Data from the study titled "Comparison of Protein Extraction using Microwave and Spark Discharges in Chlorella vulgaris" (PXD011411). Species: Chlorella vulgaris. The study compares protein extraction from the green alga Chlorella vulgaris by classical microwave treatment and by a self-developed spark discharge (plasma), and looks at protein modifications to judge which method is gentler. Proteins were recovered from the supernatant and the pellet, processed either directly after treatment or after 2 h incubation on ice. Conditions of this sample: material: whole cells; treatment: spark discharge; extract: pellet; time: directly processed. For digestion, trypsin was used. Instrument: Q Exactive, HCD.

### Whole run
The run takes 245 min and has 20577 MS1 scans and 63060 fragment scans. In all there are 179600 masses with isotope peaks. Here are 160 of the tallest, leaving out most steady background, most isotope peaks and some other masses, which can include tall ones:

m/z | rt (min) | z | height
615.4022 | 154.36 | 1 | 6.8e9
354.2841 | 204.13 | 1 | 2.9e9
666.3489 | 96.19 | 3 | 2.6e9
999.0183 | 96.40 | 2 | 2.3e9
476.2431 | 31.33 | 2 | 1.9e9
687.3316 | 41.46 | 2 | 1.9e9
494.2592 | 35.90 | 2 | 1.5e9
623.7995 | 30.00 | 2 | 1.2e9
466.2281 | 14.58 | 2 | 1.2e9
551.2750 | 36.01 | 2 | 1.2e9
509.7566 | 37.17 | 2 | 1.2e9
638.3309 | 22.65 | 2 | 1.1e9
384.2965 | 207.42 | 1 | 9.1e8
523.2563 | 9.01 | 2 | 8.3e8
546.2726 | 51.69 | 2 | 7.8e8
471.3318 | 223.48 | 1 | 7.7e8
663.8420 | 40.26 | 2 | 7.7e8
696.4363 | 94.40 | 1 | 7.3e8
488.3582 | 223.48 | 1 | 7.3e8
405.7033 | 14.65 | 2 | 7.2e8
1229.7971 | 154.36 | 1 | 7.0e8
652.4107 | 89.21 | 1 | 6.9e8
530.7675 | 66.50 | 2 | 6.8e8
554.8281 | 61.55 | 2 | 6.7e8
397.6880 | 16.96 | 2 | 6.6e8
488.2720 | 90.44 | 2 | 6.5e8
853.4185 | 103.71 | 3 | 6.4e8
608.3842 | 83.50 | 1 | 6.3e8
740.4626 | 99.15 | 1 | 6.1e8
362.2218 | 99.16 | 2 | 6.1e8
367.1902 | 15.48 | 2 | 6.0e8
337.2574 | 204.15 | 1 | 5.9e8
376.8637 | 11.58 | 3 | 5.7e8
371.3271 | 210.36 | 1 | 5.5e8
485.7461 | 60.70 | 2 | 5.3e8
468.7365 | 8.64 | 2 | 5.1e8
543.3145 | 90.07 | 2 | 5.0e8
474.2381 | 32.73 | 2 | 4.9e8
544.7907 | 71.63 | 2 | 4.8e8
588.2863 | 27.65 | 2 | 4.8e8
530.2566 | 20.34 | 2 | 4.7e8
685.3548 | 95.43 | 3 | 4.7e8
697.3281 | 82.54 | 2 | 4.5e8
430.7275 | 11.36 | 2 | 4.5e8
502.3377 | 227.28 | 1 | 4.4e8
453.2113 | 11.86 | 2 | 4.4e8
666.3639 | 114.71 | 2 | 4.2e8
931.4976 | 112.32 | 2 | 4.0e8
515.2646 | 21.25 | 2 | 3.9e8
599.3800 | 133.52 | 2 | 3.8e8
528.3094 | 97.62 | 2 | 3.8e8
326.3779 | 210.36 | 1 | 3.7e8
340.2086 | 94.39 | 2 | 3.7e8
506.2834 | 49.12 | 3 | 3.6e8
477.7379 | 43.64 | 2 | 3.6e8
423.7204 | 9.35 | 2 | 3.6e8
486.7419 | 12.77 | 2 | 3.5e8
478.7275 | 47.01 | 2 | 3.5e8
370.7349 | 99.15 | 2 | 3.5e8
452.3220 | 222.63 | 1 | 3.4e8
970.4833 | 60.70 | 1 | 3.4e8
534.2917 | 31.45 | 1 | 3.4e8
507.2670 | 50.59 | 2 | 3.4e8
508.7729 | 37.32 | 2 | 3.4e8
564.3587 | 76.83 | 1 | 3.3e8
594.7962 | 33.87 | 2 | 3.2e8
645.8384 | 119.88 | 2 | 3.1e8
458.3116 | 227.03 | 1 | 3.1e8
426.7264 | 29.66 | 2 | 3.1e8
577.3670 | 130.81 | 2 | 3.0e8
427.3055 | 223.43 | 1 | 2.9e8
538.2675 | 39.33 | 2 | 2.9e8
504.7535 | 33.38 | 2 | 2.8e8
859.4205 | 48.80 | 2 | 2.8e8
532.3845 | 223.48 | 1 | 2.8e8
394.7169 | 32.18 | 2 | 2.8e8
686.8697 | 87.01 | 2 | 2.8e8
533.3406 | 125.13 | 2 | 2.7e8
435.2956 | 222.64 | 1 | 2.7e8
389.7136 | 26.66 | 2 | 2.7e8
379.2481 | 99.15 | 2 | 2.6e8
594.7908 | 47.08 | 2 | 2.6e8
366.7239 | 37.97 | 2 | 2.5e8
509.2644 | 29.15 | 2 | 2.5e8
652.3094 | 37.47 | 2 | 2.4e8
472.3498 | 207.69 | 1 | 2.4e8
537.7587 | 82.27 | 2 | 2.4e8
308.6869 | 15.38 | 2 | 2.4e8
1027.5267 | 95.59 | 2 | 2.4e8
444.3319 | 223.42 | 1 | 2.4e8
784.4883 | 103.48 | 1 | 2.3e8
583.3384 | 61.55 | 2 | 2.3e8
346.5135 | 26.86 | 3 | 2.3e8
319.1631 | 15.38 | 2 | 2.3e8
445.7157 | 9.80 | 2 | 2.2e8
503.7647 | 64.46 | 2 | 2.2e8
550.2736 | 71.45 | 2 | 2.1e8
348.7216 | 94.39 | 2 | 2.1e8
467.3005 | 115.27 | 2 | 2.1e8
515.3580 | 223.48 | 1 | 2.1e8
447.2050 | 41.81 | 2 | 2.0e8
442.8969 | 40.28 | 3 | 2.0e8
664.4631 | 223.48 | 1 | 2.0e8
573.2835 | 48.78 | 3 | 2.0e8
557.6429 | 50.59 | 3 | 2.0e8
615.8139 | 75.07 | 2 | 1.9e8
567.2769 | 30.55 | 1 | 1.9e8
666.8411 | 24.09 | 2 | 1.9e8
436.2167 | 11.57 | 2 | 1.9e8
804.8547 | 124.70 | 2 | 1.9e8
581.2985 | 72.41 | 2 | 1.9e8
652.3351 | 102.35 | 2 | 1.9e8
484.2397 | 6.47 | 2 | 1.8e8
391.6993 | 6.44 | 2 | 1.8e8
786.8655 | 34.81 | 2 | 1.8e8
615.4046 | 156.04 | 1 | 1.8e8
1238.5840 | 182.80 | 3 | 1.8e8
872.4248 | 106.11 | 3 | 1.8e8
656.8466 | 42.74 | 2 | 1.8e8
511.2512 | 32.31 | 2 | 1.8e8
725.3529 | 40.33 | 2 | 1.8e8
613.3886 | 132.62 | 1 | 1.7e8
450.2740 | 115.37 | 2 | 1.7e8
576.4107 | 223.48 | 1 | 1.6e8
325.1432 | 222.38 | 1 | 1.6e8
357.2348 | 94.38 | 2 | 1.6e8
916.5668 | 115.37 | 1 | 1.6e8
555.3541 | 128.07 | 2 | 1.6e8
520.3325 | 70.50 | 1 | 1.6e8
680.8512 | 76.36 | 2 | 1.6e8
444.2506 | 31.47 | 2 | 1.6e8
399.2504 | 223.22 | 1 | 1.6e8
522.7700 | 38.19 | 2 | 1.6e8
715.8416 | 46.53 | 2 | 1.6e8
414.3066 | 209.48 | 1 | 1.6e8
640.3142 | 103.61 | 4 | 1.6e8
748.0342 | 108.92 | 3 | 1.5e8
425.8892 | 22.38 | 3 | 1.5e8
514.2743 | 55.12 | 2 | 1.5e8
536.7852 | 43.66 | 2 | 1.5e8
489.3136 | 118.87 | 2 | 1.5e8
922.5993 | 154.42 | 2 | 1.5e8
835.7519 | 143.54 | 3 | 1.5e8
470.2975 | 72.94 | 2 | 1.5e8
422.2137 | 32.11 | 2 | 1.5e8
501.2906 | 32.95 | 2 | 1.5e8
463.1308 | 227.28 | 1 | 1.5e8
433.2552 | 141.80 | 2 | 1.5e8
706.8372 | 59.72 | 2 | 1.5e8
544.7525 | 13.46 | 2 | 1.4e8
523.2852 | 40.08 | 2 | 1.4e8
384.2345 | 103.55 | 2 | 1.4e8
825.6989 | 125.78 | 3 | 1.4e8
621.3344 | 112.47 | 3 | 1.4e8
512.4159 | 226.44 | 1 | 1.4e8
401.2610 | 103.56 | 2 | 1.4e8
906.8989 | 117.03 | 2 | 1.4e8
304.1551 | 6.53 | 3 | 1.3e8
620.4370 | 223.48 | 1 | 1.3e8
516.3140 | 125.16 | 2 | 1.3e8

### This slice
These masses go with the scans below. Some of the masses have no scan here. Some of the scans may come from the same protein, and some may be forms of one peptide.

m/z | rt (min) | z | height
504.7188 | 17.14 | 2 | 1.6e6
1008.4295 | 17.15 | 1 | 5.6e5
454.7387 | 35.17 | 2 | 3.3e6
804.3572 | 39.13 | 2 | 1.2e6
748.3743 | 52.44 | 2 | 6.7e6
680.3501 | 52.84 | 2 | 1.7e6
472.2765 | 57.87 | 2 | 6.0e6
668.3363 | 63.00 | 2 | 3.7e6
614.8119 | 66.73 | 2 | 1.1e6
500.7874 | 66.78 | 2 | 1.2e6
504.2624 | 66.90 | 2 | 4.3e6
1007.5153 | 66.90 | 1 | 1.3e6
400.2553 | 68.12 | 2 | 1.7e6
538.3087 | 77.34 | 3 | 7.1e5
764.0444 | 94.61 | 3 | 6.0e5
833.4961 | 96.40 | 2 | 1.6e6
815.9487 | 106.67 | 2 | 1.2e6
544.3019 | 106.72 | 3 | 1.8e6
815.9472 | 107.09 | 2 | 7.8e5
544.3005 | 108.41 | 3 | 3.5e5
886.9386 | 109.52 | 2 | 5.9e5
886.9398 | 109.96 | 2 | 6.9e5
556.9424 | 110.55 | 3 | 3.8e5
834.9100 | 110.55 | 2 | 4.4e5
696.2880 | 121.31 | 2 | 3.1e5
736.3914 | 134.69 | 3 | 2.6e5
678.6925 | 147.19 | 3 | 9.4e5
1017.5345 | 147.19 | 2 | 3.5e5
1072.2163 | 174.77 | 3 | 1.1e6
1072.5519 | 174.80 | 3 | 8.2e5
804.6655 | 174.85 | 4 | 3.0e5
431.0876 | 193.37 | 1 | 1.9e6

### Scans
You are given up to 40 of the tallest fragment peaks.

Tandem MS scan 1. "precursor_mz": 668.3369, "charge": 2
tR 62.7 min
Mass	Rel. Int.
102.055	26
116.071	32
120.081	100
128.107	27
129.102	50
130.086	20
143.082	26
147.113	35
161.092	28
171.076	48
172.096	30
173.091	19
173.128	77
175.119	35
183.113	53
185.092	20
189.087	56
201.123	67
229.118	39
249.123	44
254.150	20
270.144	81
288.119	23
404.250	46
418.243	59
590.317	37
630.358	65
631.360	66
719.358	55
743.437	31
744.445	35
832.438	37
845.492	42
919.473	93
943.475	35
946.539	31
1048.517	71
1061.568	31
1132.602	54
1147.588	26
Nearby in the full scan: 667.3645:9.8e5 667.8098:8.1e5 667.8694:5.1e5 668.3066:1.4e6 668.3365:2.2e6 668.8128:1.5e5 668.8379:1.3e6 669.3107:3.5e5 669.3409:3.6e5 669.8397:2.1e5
Ions assigned:
147.113,y1
404.250,y4
590.317,y6
719.358,y7
832.438,y8
919.473,y9
1048.517,y10
1147.588,y11
189.087,b2
129.102,y1-H2O
130.086,y1-NH3
171.076,b2-H2O
270.144,b3-H2O
161.092,a2
288.119,internal ADT
102.055,E immonium
Match: STVESLEADTGVK
Chance of being right: 99%
Protein: TPM domain-containing protein (D9Q98_000109, A0A9D4TXJ1)

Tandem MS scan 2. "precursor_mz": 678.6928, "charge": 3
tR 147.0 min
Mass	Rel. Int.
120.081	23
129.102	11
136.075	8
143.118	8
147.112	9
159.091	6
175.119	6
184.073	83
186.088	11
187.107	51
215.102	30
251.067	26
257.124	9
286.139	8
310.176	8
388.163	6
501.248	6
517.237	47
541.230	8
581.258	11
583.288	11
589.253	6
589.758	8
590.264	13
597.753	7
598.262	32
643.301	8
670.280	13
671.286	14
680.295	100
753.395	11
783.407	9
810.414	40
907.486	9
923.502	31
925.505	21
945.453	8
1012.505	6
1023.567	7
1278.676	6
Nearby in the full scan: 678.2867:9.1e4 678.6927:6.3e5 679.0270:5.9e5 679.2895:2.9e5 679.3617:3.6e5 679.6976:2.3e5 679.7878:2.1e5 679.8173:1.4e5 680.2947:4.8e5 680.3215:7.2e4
Ions assigned:
147.112,y1
310.176,y2
583.288,y4
753.395,y6
810.414,y7
923.502,y8
1278.676,y12
215.102,b2
286.139,b3
643.301,b7
1012.505,b11
129.102,y1-H2O
187.107,a2
257.124,internal ANA
388.163,internal GGLC[+57.0215]
136.075,Y immonium
Match: DVATANAIGQAVLGGLC[+57.0215]LYK
Chance of being right: 99%
Protein: Uncharacterized protein (D9Q98_000053, A0A9D4TXH2)

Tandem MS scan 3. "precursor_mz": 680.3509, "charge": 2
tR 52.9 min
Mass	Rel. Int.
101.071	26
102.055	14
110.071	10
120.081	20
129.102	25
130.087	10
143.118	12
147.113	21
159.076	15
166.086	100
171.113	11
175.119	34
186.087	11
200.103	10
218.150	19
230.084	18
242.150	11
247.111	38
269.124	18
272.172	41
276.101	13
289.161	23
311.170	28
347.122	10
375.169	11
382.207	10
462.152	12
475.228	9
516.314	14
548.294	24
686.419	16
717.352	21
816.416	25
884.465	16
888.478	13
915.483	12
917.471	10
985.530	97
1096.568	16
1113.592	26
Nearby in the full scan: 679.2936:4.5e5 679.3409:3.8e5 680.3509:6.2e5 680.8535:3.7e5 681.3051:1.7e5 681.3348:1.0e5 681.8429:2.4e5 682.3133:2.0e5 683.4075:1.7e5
Ions assigned:
175.119,y1
516.314,y4
686.419,y6
888.478,y8
985.530,y9
1113.592,y10
247.111,b2
375.169,b3
1096.568,y10-NH3
548.294,y10-H2O²⁺
311.170,b3-CH4SO
101.071,Q immonium
102.055,E immonium
Match: VM[+15.9949]QPSDAVVIER
Chance of being right: 99%
Protein: ATP-dependent Clp protease proteolytic subunit (D9Q98_009825, A0A9D4TF41)

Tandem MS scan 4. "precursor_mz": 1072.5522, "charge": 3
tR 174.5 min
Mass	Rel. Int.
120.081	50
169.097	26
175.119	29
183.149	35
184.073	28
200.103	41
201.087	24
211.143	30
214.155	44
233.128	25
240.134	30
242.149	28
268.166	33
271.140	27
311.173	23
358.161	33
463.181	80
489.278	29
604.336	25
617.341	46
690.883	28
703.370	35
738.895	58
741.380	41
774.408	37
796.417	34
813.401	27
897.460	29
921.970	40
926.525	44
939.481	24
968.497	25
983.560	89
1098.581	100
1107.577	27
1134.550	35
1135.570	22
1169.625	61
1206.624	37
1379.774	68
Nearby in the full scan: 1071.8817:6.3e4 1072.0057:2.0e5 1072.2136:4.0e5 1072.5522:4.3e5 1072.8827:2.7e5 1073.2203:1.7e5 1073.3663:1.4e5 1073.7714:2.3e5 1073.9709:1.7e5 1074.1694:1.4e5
Ions assigned:
175.119,y1
489.278,y5
617.341,y6
926.525,y9
983.560,y10
1098.581,y11
1169.625,y12
1379.774,y14
358.161,b3
813.401,b8
738.895,y15-H2O²⁺
1135.570,y22-H2O²⁺
183.149,internal PL-CO
200.103,internal QA
211.143,internal PL
214.155,internal IQ-CO
242.149,internal IQ
271.140,internal QAA
463.181,internal PYSD
120.081,F immonium
Match: LDEIGADVIELGFPYSDPLADGPVIQAAATR at M+2
Chance of being right: 90%
Protein: Tryptophan synthase (D9Q98_006480, A0A9D4YV24)

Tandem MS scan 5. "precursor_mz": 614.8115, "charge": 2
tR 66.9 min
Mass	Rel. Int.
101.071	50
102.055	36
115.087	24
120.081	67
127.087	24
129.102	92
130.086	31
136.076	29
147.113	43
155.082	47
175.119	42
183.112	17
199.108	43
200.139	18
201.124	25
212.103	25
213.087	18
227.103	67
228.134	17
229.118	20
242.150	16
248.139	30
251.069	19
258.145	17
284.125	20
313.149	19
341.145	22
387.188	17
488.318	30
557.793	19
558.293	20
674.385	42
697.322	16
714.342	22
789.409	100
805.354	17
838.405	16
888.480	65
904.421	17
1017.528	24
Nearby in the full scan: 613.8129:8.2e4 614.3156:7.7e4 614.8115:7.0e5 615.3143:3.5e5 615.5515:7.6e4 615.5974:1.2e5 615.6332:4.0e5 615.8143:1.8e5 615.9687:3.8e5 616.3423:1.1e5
Ions assigned:
175.119,y1
488.318,y4
674.385,y6
789.409,y7
888.480,y8
1017.528,y9
557.793,y10²⁺
212.103,b3
341.145,b4
313.149,a4
284.125,internal GPE
102.055,E immonium
558.293,y10²⁺ 13C
Match: GGPEVDADIISR
Chance of being right: 99%
Protein: DUF924 domain-containing protein (D9Q98_006275, A0A9D4TXW8)

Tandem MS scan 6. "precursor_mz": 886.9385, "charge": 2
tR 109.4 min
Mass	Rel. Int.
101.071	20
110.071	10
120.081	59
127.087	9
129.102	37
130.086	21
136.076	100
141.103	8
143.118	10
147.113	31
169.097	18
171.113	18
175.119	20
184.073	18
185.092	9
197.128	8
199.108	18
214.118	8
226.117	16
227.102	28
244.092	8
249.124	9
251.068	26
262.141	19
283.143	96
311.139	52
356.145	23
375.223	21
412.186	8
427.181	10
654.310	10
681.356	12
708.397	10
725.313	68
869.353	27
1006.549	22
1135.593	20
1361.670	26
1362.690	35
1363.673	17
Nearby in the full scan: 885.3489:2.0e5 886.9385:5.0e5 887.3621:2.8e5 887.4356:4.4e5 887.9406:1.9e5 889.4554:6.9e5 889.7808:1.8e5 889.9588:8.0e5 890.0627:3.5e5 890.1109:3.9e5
Ions assigned:
147.113,y1
262.141,y2
375.223,y3
708.397,y6
1006.549,y9
1135.593,y10
1361.670,y12
681.356,y12²⁺
311.139,b2
412.186,b3
129.102,y1-H2O
130.086,y1-NH3
283.143,a2
143.118,internal AV-CO
171.113,internal AV
199.108,internal TP
227.102,internal PE
249.124,internal FT
356.145,internal PEE
427.181,internal PEEA
654.310,internal PEEAVQ
101.071,Q immonium
120.081,F immonium
136.076,Y immonium
Match: YFTPEEAVQYGIIDK
Chance of being right: 99%
Protein: ATP-dependent Clp protease proteolytic subunit (D9Q98_009825, A0A9D4TF41)

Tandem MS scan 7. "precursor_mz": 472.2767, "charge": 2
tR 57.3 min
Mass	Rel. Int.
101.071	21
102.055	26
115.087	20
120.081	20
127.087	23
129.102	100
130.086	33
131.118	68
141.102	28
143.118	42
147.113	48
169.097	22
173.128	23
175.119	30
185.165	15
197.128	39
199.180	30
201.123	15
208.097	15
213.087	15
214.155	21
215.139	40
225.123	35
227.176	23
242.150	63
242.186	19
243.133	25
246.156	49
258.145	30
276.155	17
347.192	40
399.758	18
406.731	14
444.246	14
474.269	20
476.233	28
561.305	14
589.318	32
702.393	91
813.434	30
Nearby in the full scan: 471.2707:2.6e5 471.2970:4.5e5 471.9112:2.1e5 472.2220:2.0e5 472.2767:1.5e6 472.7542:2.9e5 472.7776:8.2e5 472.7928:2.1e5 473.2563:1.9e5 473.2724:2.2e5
Ions assigned:
147.113,y1
276.155,y2
347.192,y3
476.233,y4
589.318,y5
242.150,b2
129.102,y1-H2O
130.086,y1-NH3
258.145,y2-H2O
813.434,y7-NH3
406.731,y7-H2O²⁺
225.123,b2-NH3
214.155,a2
101.071,Q immonium
102.055,E immonium
Match: LQLLEAEK
Chance of being right: 99%
Protein: Vacuolar ATP synthase subunit E (D9Q98_009088, A0A9D4TH52)

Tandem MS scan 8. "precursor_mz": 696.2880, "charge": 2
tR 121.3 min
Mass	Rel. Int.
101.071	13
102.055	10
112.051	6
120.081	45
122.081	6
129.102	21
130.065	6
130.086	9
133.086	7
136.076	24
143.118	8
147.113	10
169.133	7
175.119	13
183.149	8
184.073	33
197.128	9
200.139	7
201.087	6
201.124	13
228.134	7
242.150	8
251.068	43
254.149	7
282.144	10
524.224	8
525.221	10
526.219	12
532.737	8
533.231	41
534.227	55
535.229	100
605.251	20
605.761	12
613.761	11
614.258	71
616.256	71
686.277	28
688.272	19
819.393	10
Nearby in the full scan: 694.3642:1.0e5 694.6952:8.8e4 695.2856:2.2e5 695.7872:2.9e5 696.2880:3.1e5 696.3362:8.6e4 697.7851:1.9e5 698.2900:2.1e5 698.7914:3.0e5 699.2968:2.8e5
Ions assigned: nothing assigned
Match: no reliable match

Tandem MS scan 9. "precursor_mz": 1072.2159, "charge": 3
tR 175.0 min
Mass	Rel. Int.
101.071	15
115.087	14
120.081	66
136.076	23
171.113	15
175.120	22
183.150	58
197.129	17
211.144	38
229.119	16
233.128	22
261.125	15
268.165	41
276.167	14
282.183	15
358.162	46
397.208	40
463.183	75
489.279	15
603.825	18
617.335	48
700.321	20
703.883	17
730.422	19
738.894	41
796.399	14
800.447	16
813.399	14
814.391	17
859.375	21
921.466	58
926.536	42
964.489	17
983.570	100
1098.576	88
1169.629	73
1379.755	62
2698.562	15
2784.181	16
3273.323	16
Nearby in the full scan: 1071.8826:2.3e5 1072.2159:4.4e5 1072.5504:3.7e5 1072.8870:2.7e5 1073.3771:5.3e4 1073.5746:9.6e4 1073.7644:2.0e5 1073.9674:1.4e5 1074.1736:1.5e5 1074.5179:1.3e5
Ions assigned:
175.120,y1
276.167,y2
489.279,y5
617.335,y6
730.422,y7
926.536,y9
983.570,y10
1169.629,y12
1379.755,y14
921.466,y18²⁺
229.119,b2
358.162,b3
813.399,b8
738.894,y15-H2O²⁺
171.113,internal IG
183.150,internal PL-CO
197.129,internal PV
211.144,internal PL
233.128,internal PY-CO
261.125,internal PY
282.183,internal PLA
397.208,internal DPLA
463.183,internal PYSD
101.071,Q immonium
120.081,F immonium
136.076,Y immonium
Match: LDEIGADVIELGFPYSDPLADGPVIQAAATR at M+1
Chance of being right: 90%
Protein: Tryptophan synthase (D9Q98_006480, A0A9D4YV24)

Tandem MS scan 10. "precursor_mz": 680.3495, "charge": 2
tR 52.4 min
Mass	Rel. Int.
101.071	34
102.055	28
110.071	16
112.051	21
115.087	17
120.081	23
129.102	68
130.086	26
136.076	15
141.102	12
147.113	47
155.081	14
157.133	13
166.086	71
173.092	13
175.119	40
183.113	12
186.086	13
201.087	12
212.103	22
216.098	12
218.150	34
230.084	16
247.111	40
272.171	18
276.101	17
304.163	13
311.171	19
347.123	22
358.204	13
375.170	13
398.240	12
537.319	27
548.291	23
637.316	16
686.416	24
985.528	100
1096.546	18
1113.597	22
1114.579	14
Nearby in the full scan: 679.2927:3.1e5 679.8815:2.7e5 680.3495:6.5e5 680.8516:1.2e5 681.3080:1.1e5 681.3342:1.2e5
Same precursor as scan 3. Recurring here: scan 3's b2, b3, y1, y6, y9 and y10.
Ions assigned:
175.119,y1
304.163,y2
686.416,y6
985.528,y9
1113.597,y10
247.111,b2
375.170,b3
1096.546,y10-NH3
548.291,y10-H2O²⁺
183.113,b2-CH4SO
311.171,b3-CH4SO
101.071,Q immonium
102.055,E immonium
Match: VM[+15.9949]QPSDAVVIER
Chance of being right: 90%
Protein: ATP-dependent Clp protease proteolytic subunit (D9Q98_009825, A0A9D4TF41)

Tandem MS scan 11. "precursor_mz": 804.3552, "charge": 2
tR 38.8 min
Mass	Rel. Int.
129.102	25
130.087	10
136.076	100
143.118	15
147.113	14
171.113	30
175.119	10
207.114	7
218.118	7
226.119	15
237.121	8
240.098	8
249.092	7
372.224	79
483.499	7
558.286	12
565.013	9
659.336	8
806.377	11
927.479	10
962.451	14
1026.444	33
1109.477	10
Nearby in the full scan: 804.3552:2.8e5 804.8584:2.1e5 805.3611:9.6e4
Ions assigned:
147.113,y1
372.224,y3
558.286,y5
659.336,y6
806.377,y7
171.113,b2
129.102,y1-H2O
130.087,y1-NH3
962.451,y9-CH4SO
143.118,a2
226.119,internal PQ
249.092,internal TM[+15.9949]
136.076,Y immonium
Match: VAYTM[+15.9949]GYM[+15.9949]TGEPQK
Chance of being right: 99%
Protein: Glutathione S-transferase 3, mitochondrial (D9Q98_007137, A0A9D4TJP7)

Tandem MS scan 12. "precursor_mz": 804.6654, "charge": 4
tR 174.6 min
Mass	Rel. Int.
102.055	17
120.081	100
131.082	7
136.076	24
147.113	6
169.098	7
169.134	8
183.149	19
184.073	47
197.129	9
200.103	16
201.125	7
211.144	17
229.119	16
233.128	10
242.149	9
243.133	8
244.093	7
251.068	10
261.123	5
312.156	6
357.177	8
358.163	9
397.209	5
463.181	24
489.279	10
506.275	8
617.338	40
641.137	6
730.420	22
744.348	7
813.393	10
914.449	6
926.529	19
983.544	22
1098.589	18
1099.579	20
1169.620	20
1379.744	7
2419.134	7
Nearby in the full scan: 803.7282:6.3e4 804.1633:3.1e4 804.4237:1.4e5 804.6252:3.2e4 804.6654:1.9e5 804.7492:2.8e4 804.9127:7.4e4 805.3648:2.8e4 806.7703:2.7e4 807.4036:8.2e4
Ions assigned:
489.279,y5
617.338,y6
730.420,y7
926.529,y9
983.544,y10
1098.589,y11
1169.620,y12
1379.744,y14
229.119,b2
358.163,b3
813.393,b8
201.125,a2
169.134,internal PV-CO
183.149,internal PL-CO
197.129,internal PV
200.103,internal QA
211.144,internal PL
233.128,internal PY-CO
242.149,internal IQ
243.133,internal EI
244.093,internal GAD
261.123,internal PY
357.177,internal IGAD
397.209,internal DPLA
463.181,internal PYSD
102.055,E immonium
120.081,F immonium
136.076,Y immonium
Match: LDEIGADVIELGFPYSDPLADGPVIQAAATR at M+2
Chance of being right: 90%
Protein: Tryptophan synthase (D9Q98_006480, A0A9D4YV24)

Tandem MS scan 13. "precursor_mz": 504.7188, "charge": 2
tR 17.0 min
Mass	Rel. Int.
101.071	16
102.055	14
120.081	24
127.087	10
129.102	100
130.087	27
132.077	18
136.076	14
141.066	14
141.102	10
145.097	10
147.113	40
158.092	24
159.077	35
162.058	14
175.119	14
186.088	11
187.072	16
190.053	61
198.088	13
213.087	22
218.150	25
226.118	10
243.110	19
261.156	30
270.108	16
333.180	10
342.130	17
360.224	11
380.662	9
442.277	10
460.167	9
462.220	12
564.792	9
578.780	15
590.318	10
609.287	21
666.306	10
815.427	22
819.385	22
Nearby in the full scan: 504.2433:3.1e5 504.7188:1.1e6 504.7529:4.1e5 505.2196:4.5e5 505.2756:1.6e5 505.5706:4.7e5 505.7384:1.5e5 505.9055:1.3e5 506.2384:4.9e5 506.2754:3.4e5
Ions assigned:
147.113,y1
261.156,y2
360.224,y3
590.318,y5
819.385,y7
190.053,b1
129.102,y1-H2O
130.087,y1-NH3
162.058,a1
460.167,internal NDTE
102.055,E immonium
Match: [+42.0106]-M[+15.9949]NDTEVNK
Chance of being right: 99%
Protein: Vacuolar ATP synthase subunit E (D9Q98_009088, A0A9D4TH52)

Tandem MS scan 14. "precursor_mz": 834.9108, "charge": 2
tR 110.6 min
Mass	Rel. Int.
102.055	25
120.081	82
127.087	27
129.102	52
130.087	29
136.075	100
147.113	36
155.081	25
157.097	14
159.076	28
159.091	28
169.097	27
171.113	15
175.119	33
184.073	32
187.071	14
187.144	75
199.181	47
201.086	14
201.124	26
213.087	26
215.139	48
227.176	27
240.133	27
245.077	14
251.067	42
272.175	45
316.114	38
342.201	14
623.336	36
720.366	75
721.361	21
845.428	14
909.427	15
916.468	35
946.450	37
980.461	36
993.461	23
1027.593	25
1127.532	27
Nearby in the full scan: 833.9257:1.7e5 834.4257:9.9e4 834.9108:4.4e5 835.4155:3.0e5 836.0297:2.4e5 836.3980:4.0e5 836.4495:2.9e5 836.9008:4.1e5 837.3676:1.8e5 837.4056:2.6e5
Ions assigned:
147.113,y1
909.427,y9
980.461,y10
1127.532,y11
227.176,b2
342.201,b3
129.102,y1-H2O
130.087,y1-NH3
845.428,y9-CH4SO
916.468,y10-CH4SO
199.181,a2
316.114,internal DEA
102.055,E immonium
120.081,F immonium
Match: LLDEAFAAM[+15.9949]AALSSDK
Chance of being right: 90%
Protein: Vacuolar ATP synthase subunit E (D9Q98_009088, A0A9D4TH52)

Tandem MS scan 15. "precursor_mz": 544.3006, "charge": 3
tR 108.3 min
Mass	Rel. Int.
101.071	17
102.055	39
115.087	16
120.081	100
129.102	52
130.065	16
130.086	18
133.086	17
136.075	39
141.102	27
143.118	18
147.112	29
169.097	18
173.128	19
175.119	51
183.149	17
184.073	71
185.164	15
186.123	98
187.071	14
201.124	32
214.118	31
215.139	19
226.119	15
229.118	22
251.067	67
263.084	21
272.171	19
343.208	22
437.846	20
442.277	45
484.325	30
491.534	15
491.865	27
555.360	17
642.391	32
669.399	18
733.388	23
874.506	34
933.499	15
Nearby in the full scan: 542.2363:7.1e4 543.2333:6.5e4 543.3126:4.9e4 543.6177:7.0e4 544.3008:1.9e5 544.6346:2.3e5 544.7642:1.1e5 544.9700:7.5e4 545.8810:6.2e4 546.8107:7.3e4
Ions assigned:
175.119,y1
272.171,y2
343.208,y3
442.277,y4
555.360,y5
642.391,y6
169.097,b2-H2O
226.119,b3-H2O
214.118,internal AAA
120.081,F immonium
Match: VSGVAAAAASGFSLVAPR
Chance of being right: 90%
Protein: Uncharacterized protein (D9Q98_000053, A0A9D4TXH2)

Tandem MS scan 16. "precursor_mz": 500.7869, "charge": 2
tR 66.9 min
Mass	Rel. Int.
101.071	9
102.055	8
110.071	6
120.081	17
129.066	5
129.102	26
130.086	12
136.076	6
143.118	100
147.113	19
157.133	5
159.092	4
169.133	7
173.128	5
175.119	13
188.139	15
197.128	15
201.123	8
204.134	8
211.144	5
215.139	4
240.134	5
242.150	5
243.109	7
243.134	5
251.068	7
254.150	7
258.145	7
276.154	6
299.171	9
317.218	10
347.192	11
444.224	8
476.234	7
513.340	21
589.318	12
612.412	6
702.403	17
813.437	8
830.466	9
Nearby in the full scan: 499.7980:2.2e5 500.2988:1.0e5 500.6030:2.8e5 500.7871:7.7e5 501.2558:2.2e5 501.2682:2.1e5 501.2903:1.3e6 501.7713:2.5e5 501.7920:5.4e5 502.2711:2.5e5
Against scan 7, the neutral mass is about 57.02 Da heavier. The peaks in common include scan 7's y1, y2, y3, y4 and y5. Shifted by that mass: that scan's b2 to 299.171.
Ions assigned:
147.113,y1
276.154,y2
347.192,y3
476.234,y4
589.318,y5
702.403,y6
830.466,y7
299.171,b2
129.102,y1-H2O
130.086,y1-NH3
258.145,y2-H2O
813.437,y7-NH3
143.118,a1
215.139,internal LE-CO
242.150,internal QL
243.134,internal LE
101.071,Q immonium
102.055,E immonium
Match: [+57.0215]-LQLLEAEK
Chance of being right: 90%
Protein: Vacuolar ATP synthase subunit E (D9Q98_009088, A0A9D4TH52)

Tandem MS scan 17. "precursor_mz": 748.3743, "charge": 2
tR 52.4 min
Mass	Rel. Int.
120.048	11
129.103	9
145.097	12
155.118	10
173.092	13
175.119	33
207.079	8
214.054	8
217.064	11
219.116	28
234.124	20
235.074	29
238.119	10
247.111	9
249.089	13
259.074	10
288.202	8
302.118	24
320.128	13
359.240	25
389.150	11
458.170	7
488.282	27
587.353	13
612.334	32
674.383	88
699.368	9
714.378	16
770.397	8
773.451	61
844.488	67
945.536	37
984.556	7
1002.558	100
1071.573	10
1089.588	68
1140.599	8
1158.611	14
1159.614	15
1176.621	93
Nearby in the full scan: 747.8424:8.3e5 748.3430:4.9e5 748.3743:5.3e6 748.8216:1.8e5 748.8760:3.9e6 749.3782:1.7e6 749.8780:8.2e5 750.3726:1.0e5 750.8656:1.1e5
Ions assigned:
175.119,y1
288.202,y2
359.240,y3
488.282,y4
587.353,y5
674.383,y6
773.451,y7
844.488,y8
945.536,y9
1002.558,y10
1089.588,y11
1176.621,y12
173.092,b2
320.128,b3
1071.573,y11-H2O
1158.611,y12-H2O
302.118,b3-H2O
389.150,b4-H2O
145.097,a2
207.079,internal M[+15.9949]S-CO
217.064,internal M[+15.9949]S-H2O
235.074,internal M[+15.9949]S
249.089,internal TM[+15.9949]
1159.614,y12-H2O 13C
Match: ATM[+15.9949]SSGTAVSVEALR
Chance of being right: 99%
Protein: Uncharacterized protein (D9Q98_000053, A0A9D4TXH2)

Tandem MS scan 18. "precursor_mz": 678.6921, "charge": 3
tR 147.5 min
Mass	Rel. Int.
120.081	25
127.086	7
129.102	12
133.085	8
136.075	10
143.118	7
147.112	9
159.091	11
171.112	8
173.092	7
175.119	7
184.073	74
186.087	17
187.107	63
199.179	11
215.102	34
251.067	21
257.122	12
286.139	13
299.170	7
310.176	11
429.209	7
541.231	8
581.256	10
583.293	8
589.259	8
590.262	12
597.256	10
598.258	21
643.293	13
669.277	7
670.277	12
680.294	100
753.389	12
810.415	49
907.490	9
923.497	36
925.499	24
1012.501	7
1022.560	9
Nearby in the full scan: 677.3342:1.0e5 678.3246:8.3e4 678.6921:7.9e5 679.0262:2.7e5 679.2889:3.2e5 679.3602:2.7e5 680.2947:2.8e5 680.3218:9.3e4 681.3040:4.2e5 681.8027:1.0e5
Same precursor as scan 2. Recurring here: that scan's b3, b11, y1, y2, y4, y6, y7 and y8.
Ions assigned:
147.112,y1
310.176,y2
583.293,y4
753.389,y6
810.415,y7
923.497,y8
1022.560,y9
215.102,b2
286.139,b3
1012.501,b11
129.102,y1-H2O
187.107,a2
257.122,internal ANA
299.170,internal NAI
136.075,Y immonium
Match: DVATANAIGQAVLGGLC[+57.0215]LYK
Chance of being right: 99%
Protein: Uncharacterized protein (D9Q98_000053, A0A9D4TXH2)

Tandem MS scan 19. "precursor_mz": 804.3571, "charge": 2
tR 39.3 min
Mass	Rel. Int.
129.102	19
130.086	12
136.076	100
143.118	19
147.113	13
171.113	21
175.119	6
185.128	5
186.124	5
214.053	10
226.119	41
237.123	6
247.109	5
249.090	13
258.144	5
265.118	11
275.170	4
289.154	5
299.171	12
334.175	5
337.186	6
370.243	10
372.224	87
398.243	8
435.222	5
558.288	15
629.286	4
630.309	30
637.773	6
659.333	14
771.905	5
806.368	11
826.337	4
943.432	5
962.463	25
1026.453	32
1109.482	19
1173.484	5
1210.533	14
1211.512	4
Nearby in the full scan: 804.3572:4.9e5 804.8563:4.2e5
The same precursor as scan 11. Shared peaks include scan 11's b2, y1, y3, y5, y6 and y7.
Ions assigned:
147.113,y1
275.170,y2
372.224,y3
558.288,y5
659.333,y6
806.368,y7
1026.453,y9
1173.484,y10
637.773,y11²⁺
171.113,b2
334.175,b3
435.222,b4
129.102,y1-H2O
130.086,y1-NH3
258.144,y2-NH3
1109.482,y10-CH4SO
1210.533,y11-CH4SO
143.118,a2
226.119,internal PQ
237.123,internal YT-CO
247.109,internal YT-H2O
249.090,internal TM[+15.9949]
265.118,internal YT
136.076,Y immonium
Match: VAYTM[+15.9949]GYM[+15.9949]TGEPQK
Chance of being right: 99%
Protein: Glutathione S-transferase 3, mitochondrial (D9Q98_007137, A0A9D4TJP7)

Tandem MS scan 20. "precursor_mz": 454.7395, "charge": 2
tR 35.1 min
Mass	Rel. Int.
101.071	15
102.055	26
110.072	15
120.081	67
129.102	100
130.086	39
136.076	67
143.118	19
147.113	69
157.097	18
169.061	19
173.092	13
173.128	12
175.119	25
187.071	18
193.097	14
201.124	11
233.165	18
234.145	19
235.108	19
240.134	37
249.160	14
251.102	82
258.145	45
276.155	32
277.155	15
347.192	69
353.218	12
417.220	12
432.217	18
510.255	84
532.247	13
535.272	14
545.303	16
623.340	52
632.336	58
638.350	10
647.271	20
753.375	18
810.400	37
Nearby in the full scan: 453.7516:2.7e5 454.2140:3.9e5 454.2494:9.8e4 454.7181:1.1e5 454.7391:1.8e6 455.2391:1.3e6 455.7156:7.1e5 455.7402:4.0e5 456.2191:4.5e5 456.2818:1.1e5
Ions assigned:
147.113,y1
276.155,y2
347.192,y3
510.255,y4
623.340,y5
187.071,b2
129.102,y1-H2O
130.086,y1-NH3
169.061,b2-H2O
102.055,a1
258.145,a3
157.097,internal GV
235.108,internal YA
249.160,internal LY-CO
277.155,internal LY
136.076,Y immonium
Match: EGVLYAEK
Chance of being right: 99%
Protein: Plectin/eS10 N-terminal domain-containing protein (D9Q98_009384, A0A9D4TPC0)

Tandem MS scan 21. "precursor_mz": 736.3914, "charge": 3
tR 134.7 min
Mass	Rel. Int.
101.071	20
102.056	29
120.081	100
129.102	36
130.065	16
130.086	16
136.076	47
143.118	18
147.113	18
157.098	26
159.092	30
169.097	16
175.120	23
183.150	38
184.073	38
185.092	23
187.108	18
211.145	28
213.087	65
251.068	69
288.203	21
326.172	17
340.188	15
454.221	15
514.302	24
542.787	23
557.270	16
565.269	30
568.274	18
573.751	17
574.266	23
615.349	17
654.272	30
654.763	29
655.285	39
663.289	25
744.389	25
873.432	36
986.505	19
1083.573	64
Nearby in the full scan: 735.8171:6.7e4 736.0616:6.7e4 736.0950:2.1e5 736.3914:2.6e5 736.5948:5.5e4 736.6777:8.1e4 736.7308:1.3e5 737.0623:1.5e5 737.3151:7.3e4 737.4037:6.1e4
Ions assigned:
175.120,y1
288.203,y2
514.302,y4
615.349,y5
744.389,y6
873.432,y7
986.505,y8
1083.573,y9
568.274,b7-H2O
102.056,a1
326.172,internal PDI
340.188,internal PLE
Match: EAGASGLLVPDIPLEETPEIR at M+1
Chance of being right: 90%
Protein: Tryptophan synthase (D9Q98_006480, A0A9D4YV24)

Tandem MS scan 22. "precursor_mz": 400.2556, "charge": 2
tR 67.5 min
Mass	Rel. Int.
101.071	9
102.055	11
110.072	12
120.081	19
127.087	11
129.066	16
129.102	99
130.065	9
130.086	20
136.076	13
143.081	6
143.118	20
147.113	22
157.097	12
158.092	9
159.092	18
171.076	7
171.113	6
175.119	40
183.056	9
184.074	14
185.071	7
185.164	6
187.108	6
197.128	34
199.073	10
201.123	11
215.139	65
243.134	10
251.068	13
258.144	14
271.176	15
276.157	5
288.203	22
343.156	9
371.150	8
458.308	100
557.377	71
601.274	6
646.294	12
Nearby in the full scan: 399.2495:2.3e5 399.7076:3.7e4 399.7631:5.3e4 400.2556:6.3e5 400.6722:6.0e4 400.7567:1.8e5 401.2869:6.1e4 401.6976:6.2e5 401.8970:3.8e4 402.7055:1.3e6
Ions assigned: nothing assigned
Match: none found

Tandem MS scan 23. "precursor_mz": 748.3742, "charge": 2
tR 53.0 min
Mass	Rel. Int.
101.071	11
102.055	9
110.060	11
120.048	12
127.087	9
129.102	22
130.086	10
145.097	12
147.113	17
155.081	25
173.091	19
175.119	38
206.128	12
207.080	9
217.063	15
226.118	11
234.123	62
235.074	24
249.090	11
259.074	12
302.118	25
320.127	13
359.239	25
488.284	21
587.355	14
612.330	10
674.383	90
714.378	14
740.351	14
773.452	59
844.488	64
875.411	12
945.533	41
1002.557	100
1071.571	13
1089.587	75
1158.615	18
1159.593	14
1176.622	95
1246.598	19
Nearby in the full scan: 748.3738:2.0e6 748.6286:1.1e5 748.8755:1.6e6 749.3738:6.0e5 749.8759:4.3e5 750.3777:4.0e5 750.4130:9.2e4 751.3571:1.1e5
The same precursor as scan 17. Recurring here: scan 17's y5, y6, y7, y8, y9, y10, y11 and y12.
Ions assigned:
175.119,y1
359.239,y3
488.284,y4
587.355,y5
674.383,y6
773.452,y7
844.488,y8
945.533,y9
1002.557,y10
1089.587,y11
1176.622,y12
173.091,b2
320.127,b3
1071.571,y11-H2O
1158.615,y12-H2O
1159.593,y12-NH3
155.081,b2-H2O
302.118,b3-H2O
145.097,a2
207.080,internal M[+15.9949]S-CO
217.063,internal M[+15.9949]S-H2O
235.074,internal M[+15.9949]S
249.090,internal TM[+15.9949]
102.055,E immonium
Match: ATM[+15.9949]SSGTAVSVEALR
Chance of being right: 99%
Protein: Uncharacterized protein (D9Q98_000053, A0A9D4TXH2)

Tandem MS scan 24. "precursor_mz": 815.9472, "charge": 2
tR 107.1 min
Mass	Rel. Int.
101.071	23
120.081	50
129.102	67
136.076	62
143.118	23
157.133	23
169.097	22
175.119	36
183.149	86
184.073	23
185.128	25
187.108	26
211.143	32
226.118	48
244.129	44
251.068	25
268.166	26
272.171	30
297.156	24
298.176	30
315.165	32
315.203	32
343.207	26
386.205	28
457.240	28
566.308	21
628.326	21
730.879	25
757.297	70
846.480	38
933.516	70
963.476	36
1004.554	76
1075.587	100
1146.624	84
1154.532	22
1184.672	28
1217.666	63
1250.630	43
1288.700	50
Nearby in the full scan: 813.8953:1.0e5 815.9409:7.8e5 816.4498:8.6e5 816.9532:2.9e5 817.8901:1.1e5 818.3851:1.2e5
The same neutral mass as scan 15, in a different charge state. The peaks in common include that scan's y1, y2 and y3.
Ions assigned:
175.119,y1
272.171,y2
343.207,y3
846.480,y8
933.516,y9
1004.554,y10
1075.587,y11
1146.624,y12
1217.666,y13
187.108,b2
244.129,b3
1288.700,b15
169.097,b2-H2O
226.118,b3-H2O
268.166,internal VAP
315.165,internal SGVA
120.081,F immonium
Match: VSGVAAAAASGFSLVAPR
Chance of being right: 99%
Protein: Uncharacterized protein (D9Q98_000053, A0A9D4TXH2)

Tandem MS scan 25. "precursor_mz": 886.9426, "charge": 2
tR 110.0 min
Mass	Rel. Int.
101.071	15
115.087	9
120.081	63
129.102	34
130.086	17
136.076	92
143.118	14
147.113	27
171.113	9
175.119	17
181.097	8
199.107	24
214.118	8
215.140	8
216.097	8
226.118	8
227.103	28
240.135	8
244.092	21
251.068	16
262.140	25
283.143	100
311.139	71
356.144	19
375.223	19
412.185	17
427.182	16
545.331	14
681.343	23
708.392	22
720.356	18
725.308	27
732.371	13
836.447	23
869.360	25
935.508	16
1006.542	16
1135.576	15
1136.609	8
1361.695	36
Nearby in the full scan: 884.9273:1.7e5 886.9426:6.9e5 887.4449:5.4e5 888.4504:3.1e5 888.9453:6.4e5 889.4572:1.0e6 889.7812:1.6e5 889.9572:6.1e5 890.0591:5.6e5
Same precursor as scan 6. Recurring here: scan 6's b3, y1, y2, y3, y6, y9, y12 and y12²⁺.
Ions assigned:
147.113,y1
262.140,y2
375.223,y3
545.331,y5
708.392,y6
836.447,y7
935.508,y8
1006.542,y9
1361.695,y12
681.343,y12²⁺
311.139,b2
412.185,b3
129.102,y1-H2O
130.086,y1-NH3
283.143,a2
143.118,internal AV-CO
171.113,internal AV
181.097,internal TP-H2O
199.107,internal TP
227.103,internal PE
356.144,internal PEE
427.182,internal PEEA
101.071,Q immonium
120.081,F immonium
136.076,Y immonium
Match: YFTPEEAVQYGIIDK
Chance of being right: 99%
Protein: ATP-dependent Clp protease proteolytic subunit (D9Q98_009825, A0A9D4TF41)

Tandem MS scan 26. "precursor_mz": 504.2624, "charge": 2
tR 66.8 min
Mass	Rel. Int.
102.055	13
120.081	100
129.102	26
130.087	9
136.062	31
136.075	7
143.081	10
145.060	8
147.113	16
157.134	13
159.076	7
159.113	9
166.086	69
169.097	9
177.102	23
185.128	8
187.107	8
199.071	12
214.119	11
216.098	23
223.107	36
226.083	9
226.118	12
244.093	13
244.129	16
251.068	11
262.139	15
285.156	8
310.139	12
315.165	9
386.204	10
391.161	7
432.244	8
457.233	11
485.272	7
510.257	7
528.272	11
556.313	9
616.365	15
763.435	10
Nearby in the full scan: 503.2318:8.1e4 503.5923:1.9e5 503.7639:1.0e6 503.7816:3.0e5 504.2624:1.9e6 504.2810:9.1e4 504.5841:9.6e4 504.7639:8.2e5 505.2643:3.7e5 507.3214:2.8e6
Against scan 24, this peptide measures about 623.37 Da lighter. Recurring here: scan 24's b2 and b3. Moved by the same mass: that scan's y8 to 223.107 (y2 here), y9 to 310.139 (y3 here).
Ions assigned:
166.086,y1
223.107,y2
310.139,y3
187.107,b2
244.129,b3
485.272,b6
556.313,b7
169.097,b2-H2O
226.118,b3-H2O
159.113,a2
143.081,internal AA
145.060,internal SG
159.076,internal AS
214.119,internal AAA
216.098,internal ASG
285.156,internal AAAA
315.165,internal SGVA
120.081,F immonium
Match: VSGVAAAAASGF
Chance of being right: 95%
Protein: Uncharacterized protein (D9Q98_000053, A0A9D4TXH2)
Further peaks fit a co-eluting peptide: NEFLAAVDK/2 at m/z 503.76, with y1 147.113, b2 244.093, y2 262.139, b3 391.161, y4 432.244, y6 616.365, y7 763.435

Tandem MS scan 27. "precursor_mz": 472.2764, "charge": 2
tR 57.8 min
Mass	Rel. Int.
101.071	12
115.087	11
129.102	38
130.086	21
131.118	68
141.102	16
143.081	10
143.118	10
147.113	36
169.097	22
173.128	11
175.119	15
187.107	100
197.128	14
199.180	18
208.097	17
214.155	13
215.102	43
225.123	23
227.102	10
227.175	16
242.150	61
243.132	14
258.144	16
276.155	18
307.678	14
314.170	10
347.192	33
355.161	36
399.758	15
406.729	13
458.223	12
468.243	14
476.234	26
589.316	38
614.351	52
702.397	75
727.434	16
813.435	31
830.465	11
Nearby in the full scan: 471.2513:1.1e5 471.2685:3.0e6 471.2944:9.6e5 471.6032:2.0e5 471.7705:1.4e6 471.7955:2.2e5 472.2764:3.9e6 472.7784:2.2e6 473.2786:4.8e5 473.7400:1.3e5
The same precursor as scan 7. The peaks in common include scan 7's b2, y1, y2, y3, y4 and y5.
Ions assigned:
147.113,y1
276.155,y2
347.192,y3
476.234,y4
589.316,y5
702.397,y6
830.465,y7
242.150,b2
129.102,y1-H2O
130.086,y1-NH3
258.144,y2-H2O
458.223,y4-H2O
813.435,y7-NH3
406.729,y7-H2O²⁺
225.123,b2-NH3
214.155,a2
199.180,internal LL-CO
227.175,internal LL
243.132,internal LE
314.170,internal LEA
101.071,Q immonium
Match: LQLLEAEK
Chance of being right: 99%
Protein: Vacuolar ATP synthase subunit E (D9Q98_009088, A0A9D4TH52)

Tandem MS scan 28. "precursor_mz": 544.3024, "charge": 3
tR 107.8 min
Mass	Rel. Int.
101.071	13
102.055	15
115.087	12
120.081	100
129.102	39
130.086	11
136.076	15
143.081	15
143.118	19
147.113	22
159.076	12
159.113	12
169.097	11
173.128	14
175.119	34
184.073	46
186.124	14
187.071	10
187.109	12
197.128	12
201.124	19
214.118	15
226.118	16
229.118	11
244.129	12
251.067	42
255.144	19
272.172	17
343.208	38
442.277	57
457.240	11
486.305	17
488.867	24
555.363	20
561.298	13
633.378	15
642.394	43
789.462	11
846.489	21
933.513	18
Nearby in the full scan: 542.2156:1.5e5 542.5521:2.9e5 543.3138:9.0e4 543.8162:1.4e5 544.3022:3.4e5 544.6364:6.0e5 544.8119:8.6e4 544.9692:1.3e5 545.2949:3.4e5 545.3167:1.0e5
Same precursor as scan 15. The peaks in common include that scan's y1, y2, y3, y4, y5 and y6.
Ions assigned:
175.119,y1
272.172,y2
343.208,y3
442.277,y4
555.363,y5
642.394,y6
789.462,y7
846.489,y8
933.513,y9
187.109,b2
244.129,b3
255.144,y2-NH3
169.097,b2-H2O
226.118,b3-H2O
159.113,a2
115.087,internal AA-CO
143.081,internal AA
159.076,internal AS
173.128,internal SL-CO
201.124,internal SL
214.118,internal AAA
120.081,F immonium
Match: VSGVAAAAASGFSLVAPR
Chance of being right: 99%
Protein: Uncharacterized protein (D9Q98_000053, A0A9D4TXH2)

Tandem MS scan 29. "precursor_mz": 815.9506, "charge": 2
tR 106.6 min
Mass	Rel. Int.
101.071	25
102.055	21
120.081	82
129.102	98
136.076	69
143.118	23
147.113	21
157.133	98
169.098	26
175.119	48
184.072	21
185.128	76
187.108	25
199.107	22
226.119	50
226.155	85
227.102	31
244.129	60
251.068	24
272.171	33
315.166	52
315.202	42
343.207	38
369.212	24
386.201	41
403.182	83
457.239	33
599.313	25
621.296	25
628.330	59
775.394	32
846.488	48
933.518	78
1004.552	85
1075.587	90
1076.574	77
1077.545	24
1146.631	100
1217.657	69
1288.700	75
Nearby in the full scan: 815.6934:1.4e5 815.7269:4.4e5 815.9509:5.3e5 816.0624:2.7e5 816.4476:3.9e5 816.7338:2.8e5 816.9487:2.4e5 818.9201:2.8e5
Same neutral mass as scan 28, at another charge. Shared peaks include that scan's b2, b3, y1, y2, y3, y8 and y9.
Ions assigned:
175.119,y1
272.171,y2
343.207,y3
846.488,y8
933.518,y9
1004.552,y10
1075.587,y11
1146.631,y12
1217.657,y13
187.108,b2
244.129,b3
1288.700,b15
169.098,b2-H2O
226.119,b3-H2O
315.166,internal SGVA
120.081,F immonium
Match: VSGVAAAAASGFSLVAPR
Chance of being right: 99%
Protein: Uncharacterized protein (D9Q98_000053, A0A9D4TXH2)

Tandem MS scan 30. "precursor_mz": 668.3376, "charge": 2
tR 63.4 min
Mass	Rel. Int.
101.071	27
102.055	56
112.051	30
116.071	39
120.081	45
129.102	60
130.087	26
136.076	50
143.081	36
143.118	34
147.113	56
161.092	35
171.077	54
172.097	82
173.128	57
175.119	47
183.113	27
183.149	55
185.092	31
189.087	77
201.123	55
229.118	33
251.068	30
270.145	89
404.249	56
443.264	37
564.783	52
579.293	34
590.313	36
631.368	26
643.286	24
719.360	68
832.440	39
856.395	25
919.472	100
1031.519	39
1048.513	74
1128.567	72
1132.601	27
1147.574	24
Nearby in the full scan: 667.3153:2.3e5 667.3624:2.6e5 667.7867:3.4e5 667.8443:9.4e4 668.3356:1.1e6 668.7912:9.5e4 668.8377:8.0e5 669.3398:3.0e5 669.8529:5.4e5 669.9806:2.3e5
Same precursor as scan 1. Recurring here: that scan's y1, y4, y6, y7, y8, y9, y10 and y11.
Ions assigned:
147.113,y1
404.249,y4
590.313,y6
719.360,y7
832.440,y8
919.472,y9
1048.513,y10
1147.574,y11
189.087,b2
129.102,y1-H2O
130.087,y1-NH3
171.077,b2-H2O
270.145,b3-H2O
161.092,a2
102.055,E immonium
Match: STVESLEADTGVK
Chance of being right: 99%
Protein: TPM domain-containing protein (D9Q98_000109, A0A9D4TXJ1)

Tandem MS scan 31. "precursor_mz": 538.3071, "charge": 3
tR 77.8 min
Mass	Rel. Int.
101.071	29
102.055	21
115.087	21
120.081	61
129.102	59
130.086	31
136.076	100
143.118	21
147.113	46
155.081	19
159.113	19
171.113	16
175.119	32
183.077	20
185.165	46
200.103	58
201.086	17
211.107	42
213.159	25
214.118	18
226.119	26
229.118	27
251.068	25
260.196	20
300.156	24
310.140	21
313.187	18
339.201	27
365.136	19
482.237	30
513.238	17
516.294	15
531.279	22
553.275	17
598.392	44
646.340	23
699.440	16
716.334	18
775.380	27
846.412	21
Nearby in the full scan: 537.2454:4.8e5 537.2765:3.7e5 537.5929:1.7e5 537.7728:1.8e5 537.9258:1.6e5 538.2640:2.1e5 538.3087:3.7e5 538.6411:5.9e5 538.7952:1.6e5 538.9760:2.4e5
Ions assigned:
147.113,y1
260.196,y2
598.392,y6
699.440,y7
213.159,b2
129.102,y1-H2O
130.086,y1-NH3
185.165,a2
313.187,internal LAQ
339.201,internal PGLA
101.071,Q immonium
136.076,Y immonium
Match: VLAQNYPQTPGLAIK
Chance of being right: 90%
Protein: TPM domain-containing protein (D9Q98_000109, A0A9D4TXJ1)

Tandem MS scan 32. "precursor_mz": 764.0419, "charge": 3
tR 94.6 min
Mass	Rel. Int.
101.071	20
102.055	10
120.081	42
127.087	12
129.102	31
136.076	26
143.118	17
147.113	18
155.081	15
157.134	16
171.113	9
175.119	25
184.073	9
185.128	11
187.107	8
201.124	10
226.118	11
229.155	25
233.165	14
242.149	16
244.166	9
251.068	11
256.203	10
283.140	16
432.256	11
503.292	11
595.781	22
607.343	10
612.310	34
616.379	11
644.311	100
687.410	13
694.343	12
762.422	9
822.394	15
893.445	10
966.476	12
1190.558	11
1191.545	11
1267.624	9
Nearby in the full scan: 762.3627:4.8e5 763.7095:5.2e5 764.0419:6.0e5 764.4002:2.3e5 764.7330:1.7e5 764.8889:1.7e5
Ions assigned:
175.119,y1
432.256,y4
503.292,y5
616.379,y6
687.410,y7
185.128,b2
242.149,b3
157.134,a2
101.071,Q immonium
102.055,E immonium
Match: ALGESGSPEEGLQQM[+15.9949]AALAGSLR at M+2
Chance of being right: 30%
Competing matches: ALGESGSPEEGLQ[+0.9840]QM[+15.9949]AALAGSLR at M+1 (prob. 30%); ALGESGSPEEGLQQ[+0.9840]M[+15.9949]AALAGSLR at M+1 (prob. 25%)
The extra dalton could be deamidation or an isotope peak.
Protein: Tryptophan synthase (D9Q98_006480, A0A9D4YV24)

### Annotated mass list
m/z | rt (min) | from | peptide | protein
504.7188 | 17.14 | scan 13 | [+42.0106]-M[+15.9949]NDTEVNK | Vacuolar ATP synthase subunit E (A0A9D4TH52)
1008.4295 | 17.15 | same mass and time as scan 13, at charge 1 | [+42.0106]-M[+15.9949]NDTEVNK | Vacuolar ATP synthase subunit E (A0A9D4TH52)
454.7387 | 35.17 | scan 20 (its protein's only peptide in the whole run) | EGVLYAEK | Plectin/eS10 N-terminal domain-containing protein (A0A9D4TPC0) (rests on one peptide)
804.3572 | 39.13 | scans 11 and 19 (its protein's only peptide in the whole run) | VAYTM[+15.9949]GYM[+15.9949]TGEPQK | Glutathione S-transferase 3, mitochondrial (A0A9D4TJP7) (rests on one peptide)
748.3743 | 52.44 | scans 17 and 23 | ATM[+15.9949]SSGTAVSVEALR | Uncharacterized protein (A0A9D4TXH2)
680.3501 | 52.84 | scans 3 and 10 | VM[+15.9949]QPSDAVVIER | ATP-dependent Clp protease proteolytic subunit (A0A9D4TF41)
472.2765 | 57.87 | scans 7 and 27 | LQLLEAEK | Vacuolar ATP synthase subunit E (A0A9D4TH52)
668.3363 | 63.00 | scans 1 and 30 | STVESLEADTGVK | TPM domain-containing protein (A0A9D4TXJ1)
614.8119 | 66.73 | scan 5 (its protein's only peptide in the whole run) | GGPEVDADIISR | DUF924 domain-containing protein (A0A9D4TXW8) (rests on one peptide)
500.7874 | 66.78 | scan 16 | [+57.0215]-LQLLEAEK | Vacuolar ATP synthase subunit E (A0A9D4TH52)
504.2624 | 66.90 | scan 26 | VSGVAAAAASGF | Uncharacterized protein (A0A9D4TXH2)
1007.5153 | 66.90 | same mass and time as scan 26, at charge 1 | VSGVAAAAASGF | Uncharacterized protein (A0A9D4TXH2)
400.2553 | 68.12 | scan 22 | unknown | -
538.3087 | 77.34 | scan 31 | VLAQNYPQTPGLAIK | TPM domain-containing protein (A0A9D4TXJ1)
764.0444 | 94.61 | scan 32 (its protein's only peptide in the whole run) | ALGESGSPEEGLQQM[+15.9949]AALAGSLR at M+2 (uncertain) | Tryptophan synthase (A0A9D4YV24) (rests on one peptide)
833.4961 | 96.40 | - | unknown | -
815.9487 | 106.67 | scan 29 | VSGVAAAAASGFSLVAPR | Uncharacterized protein (A0A9D4TXH2)
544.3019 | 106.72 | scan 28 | VSGVAAAAASGFSLVAPR | Uncharacterized protein (A0A9D4TXH2)
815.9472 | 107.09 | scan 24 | VSGVAAAAASGFSLVAPR | Uncharacterized protein (A0A9D4TXH2)
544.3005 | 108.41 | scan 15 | VSGVAAAAASGFSLVAPR | Uncharacterized protein (A0A9D4TXH2)
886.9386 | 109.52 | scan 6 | YFTPEEAVQYGIIDK | ATP-dependent Clp protease proteolytic subunit (A0A9D4TF41)
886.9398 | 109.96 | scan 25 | YFTPEEAVQYGIIDK | ATP-dependent Clp protease proteolytic subunit (A0A9D4TF41)
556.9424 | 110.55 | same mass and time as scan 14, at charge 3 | LLDEAFAAM[+15.9949]AALSSDK | Vacuolar ATP synthase subunit E (A0A9D4TH52)
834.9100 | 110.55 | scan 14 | LLDEAFAAM[+15.9949]AALSSDK | Vacuolar ATP synthase subunit E (A0A9D4TH52)
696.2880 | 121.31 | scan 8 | unknown | -
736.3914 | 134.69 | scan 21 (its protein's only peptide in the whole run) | EAGASGLLVPDIPLEETPEIR at M+1 | Tryptophan synthase (A0A9D4YV24) (rests on one peptide)
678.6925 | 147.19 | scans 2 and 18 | DVATANAIGQAVLGGLC[+57.0215]LYK | Uncharacterized protein (A0A9D4TXH2)
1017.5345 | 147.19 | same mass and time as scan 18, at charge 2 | DVATANAIGQAVLGGLC[+57.0215]LYK | Uncharacterized protein (A0A9D4TXH2)
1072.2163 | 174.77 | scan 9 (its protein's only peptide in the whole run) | LDEIGADVIELGFPYSDPLADGPVIQAAATR at M+1 | Tryptophan synthase (A0A9D4YV24) (rests on one peptide)
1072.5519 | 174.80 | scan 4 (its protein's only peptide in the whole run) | LDEIGADVIELGFPYSDPLADGPVIQAAATR at M+2 | Tryptophan synthase (A0A9D4YV24) (rests on one peptide)
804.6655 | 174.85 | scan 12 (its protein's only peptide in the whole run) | LDEIGADVIELGFPYSDPLADGPVIQAAATR at M+2 | Tryptophan synthase (A0A9D4YV24) (rests on one peptide)
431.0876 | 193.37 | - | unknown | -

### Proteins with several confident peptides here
- Scans 1, 30 and 31: 2 peptides of TPM domain-containing protein (D9Q98_000109, A0A9D4TXJ1). These scans cover residues 100-112 and 115-129 of its 218 residues.
- Scans 2, 15, 17, 18, 23, 24, 26, 28 and 29: 4 peptides of Uncharacterized protein (D9Q98_000053, A0A9D4TXH2). These scans cover residues 13-30, 35-49 and 106-125 of its 131 residues.
- Scans 3, 6, 10 and 25: 2 peptides of ATP-dependent Clp protease proteolytic subunit (D9Q98_009825, A0A9D4TF41). These scans cover residues 254-280 of its 308 residues.
- Scans 4, 9, 12, 21 and 32: 3 peptides of Tryptophan synthase (D9Q98_006480, A0A9D4YV24). These scans cover residues 45-75, 124-144 and 244-266 of its 269 residues.
- Scans 7, 13, 14, 16 and 27: 3 peptides of Vacuolar ATP synthase subunit E (D9Q98_009088, A0A9D4TH52). These scans cover residues 1-8, 41-48 and 92-107 of its 234 residues.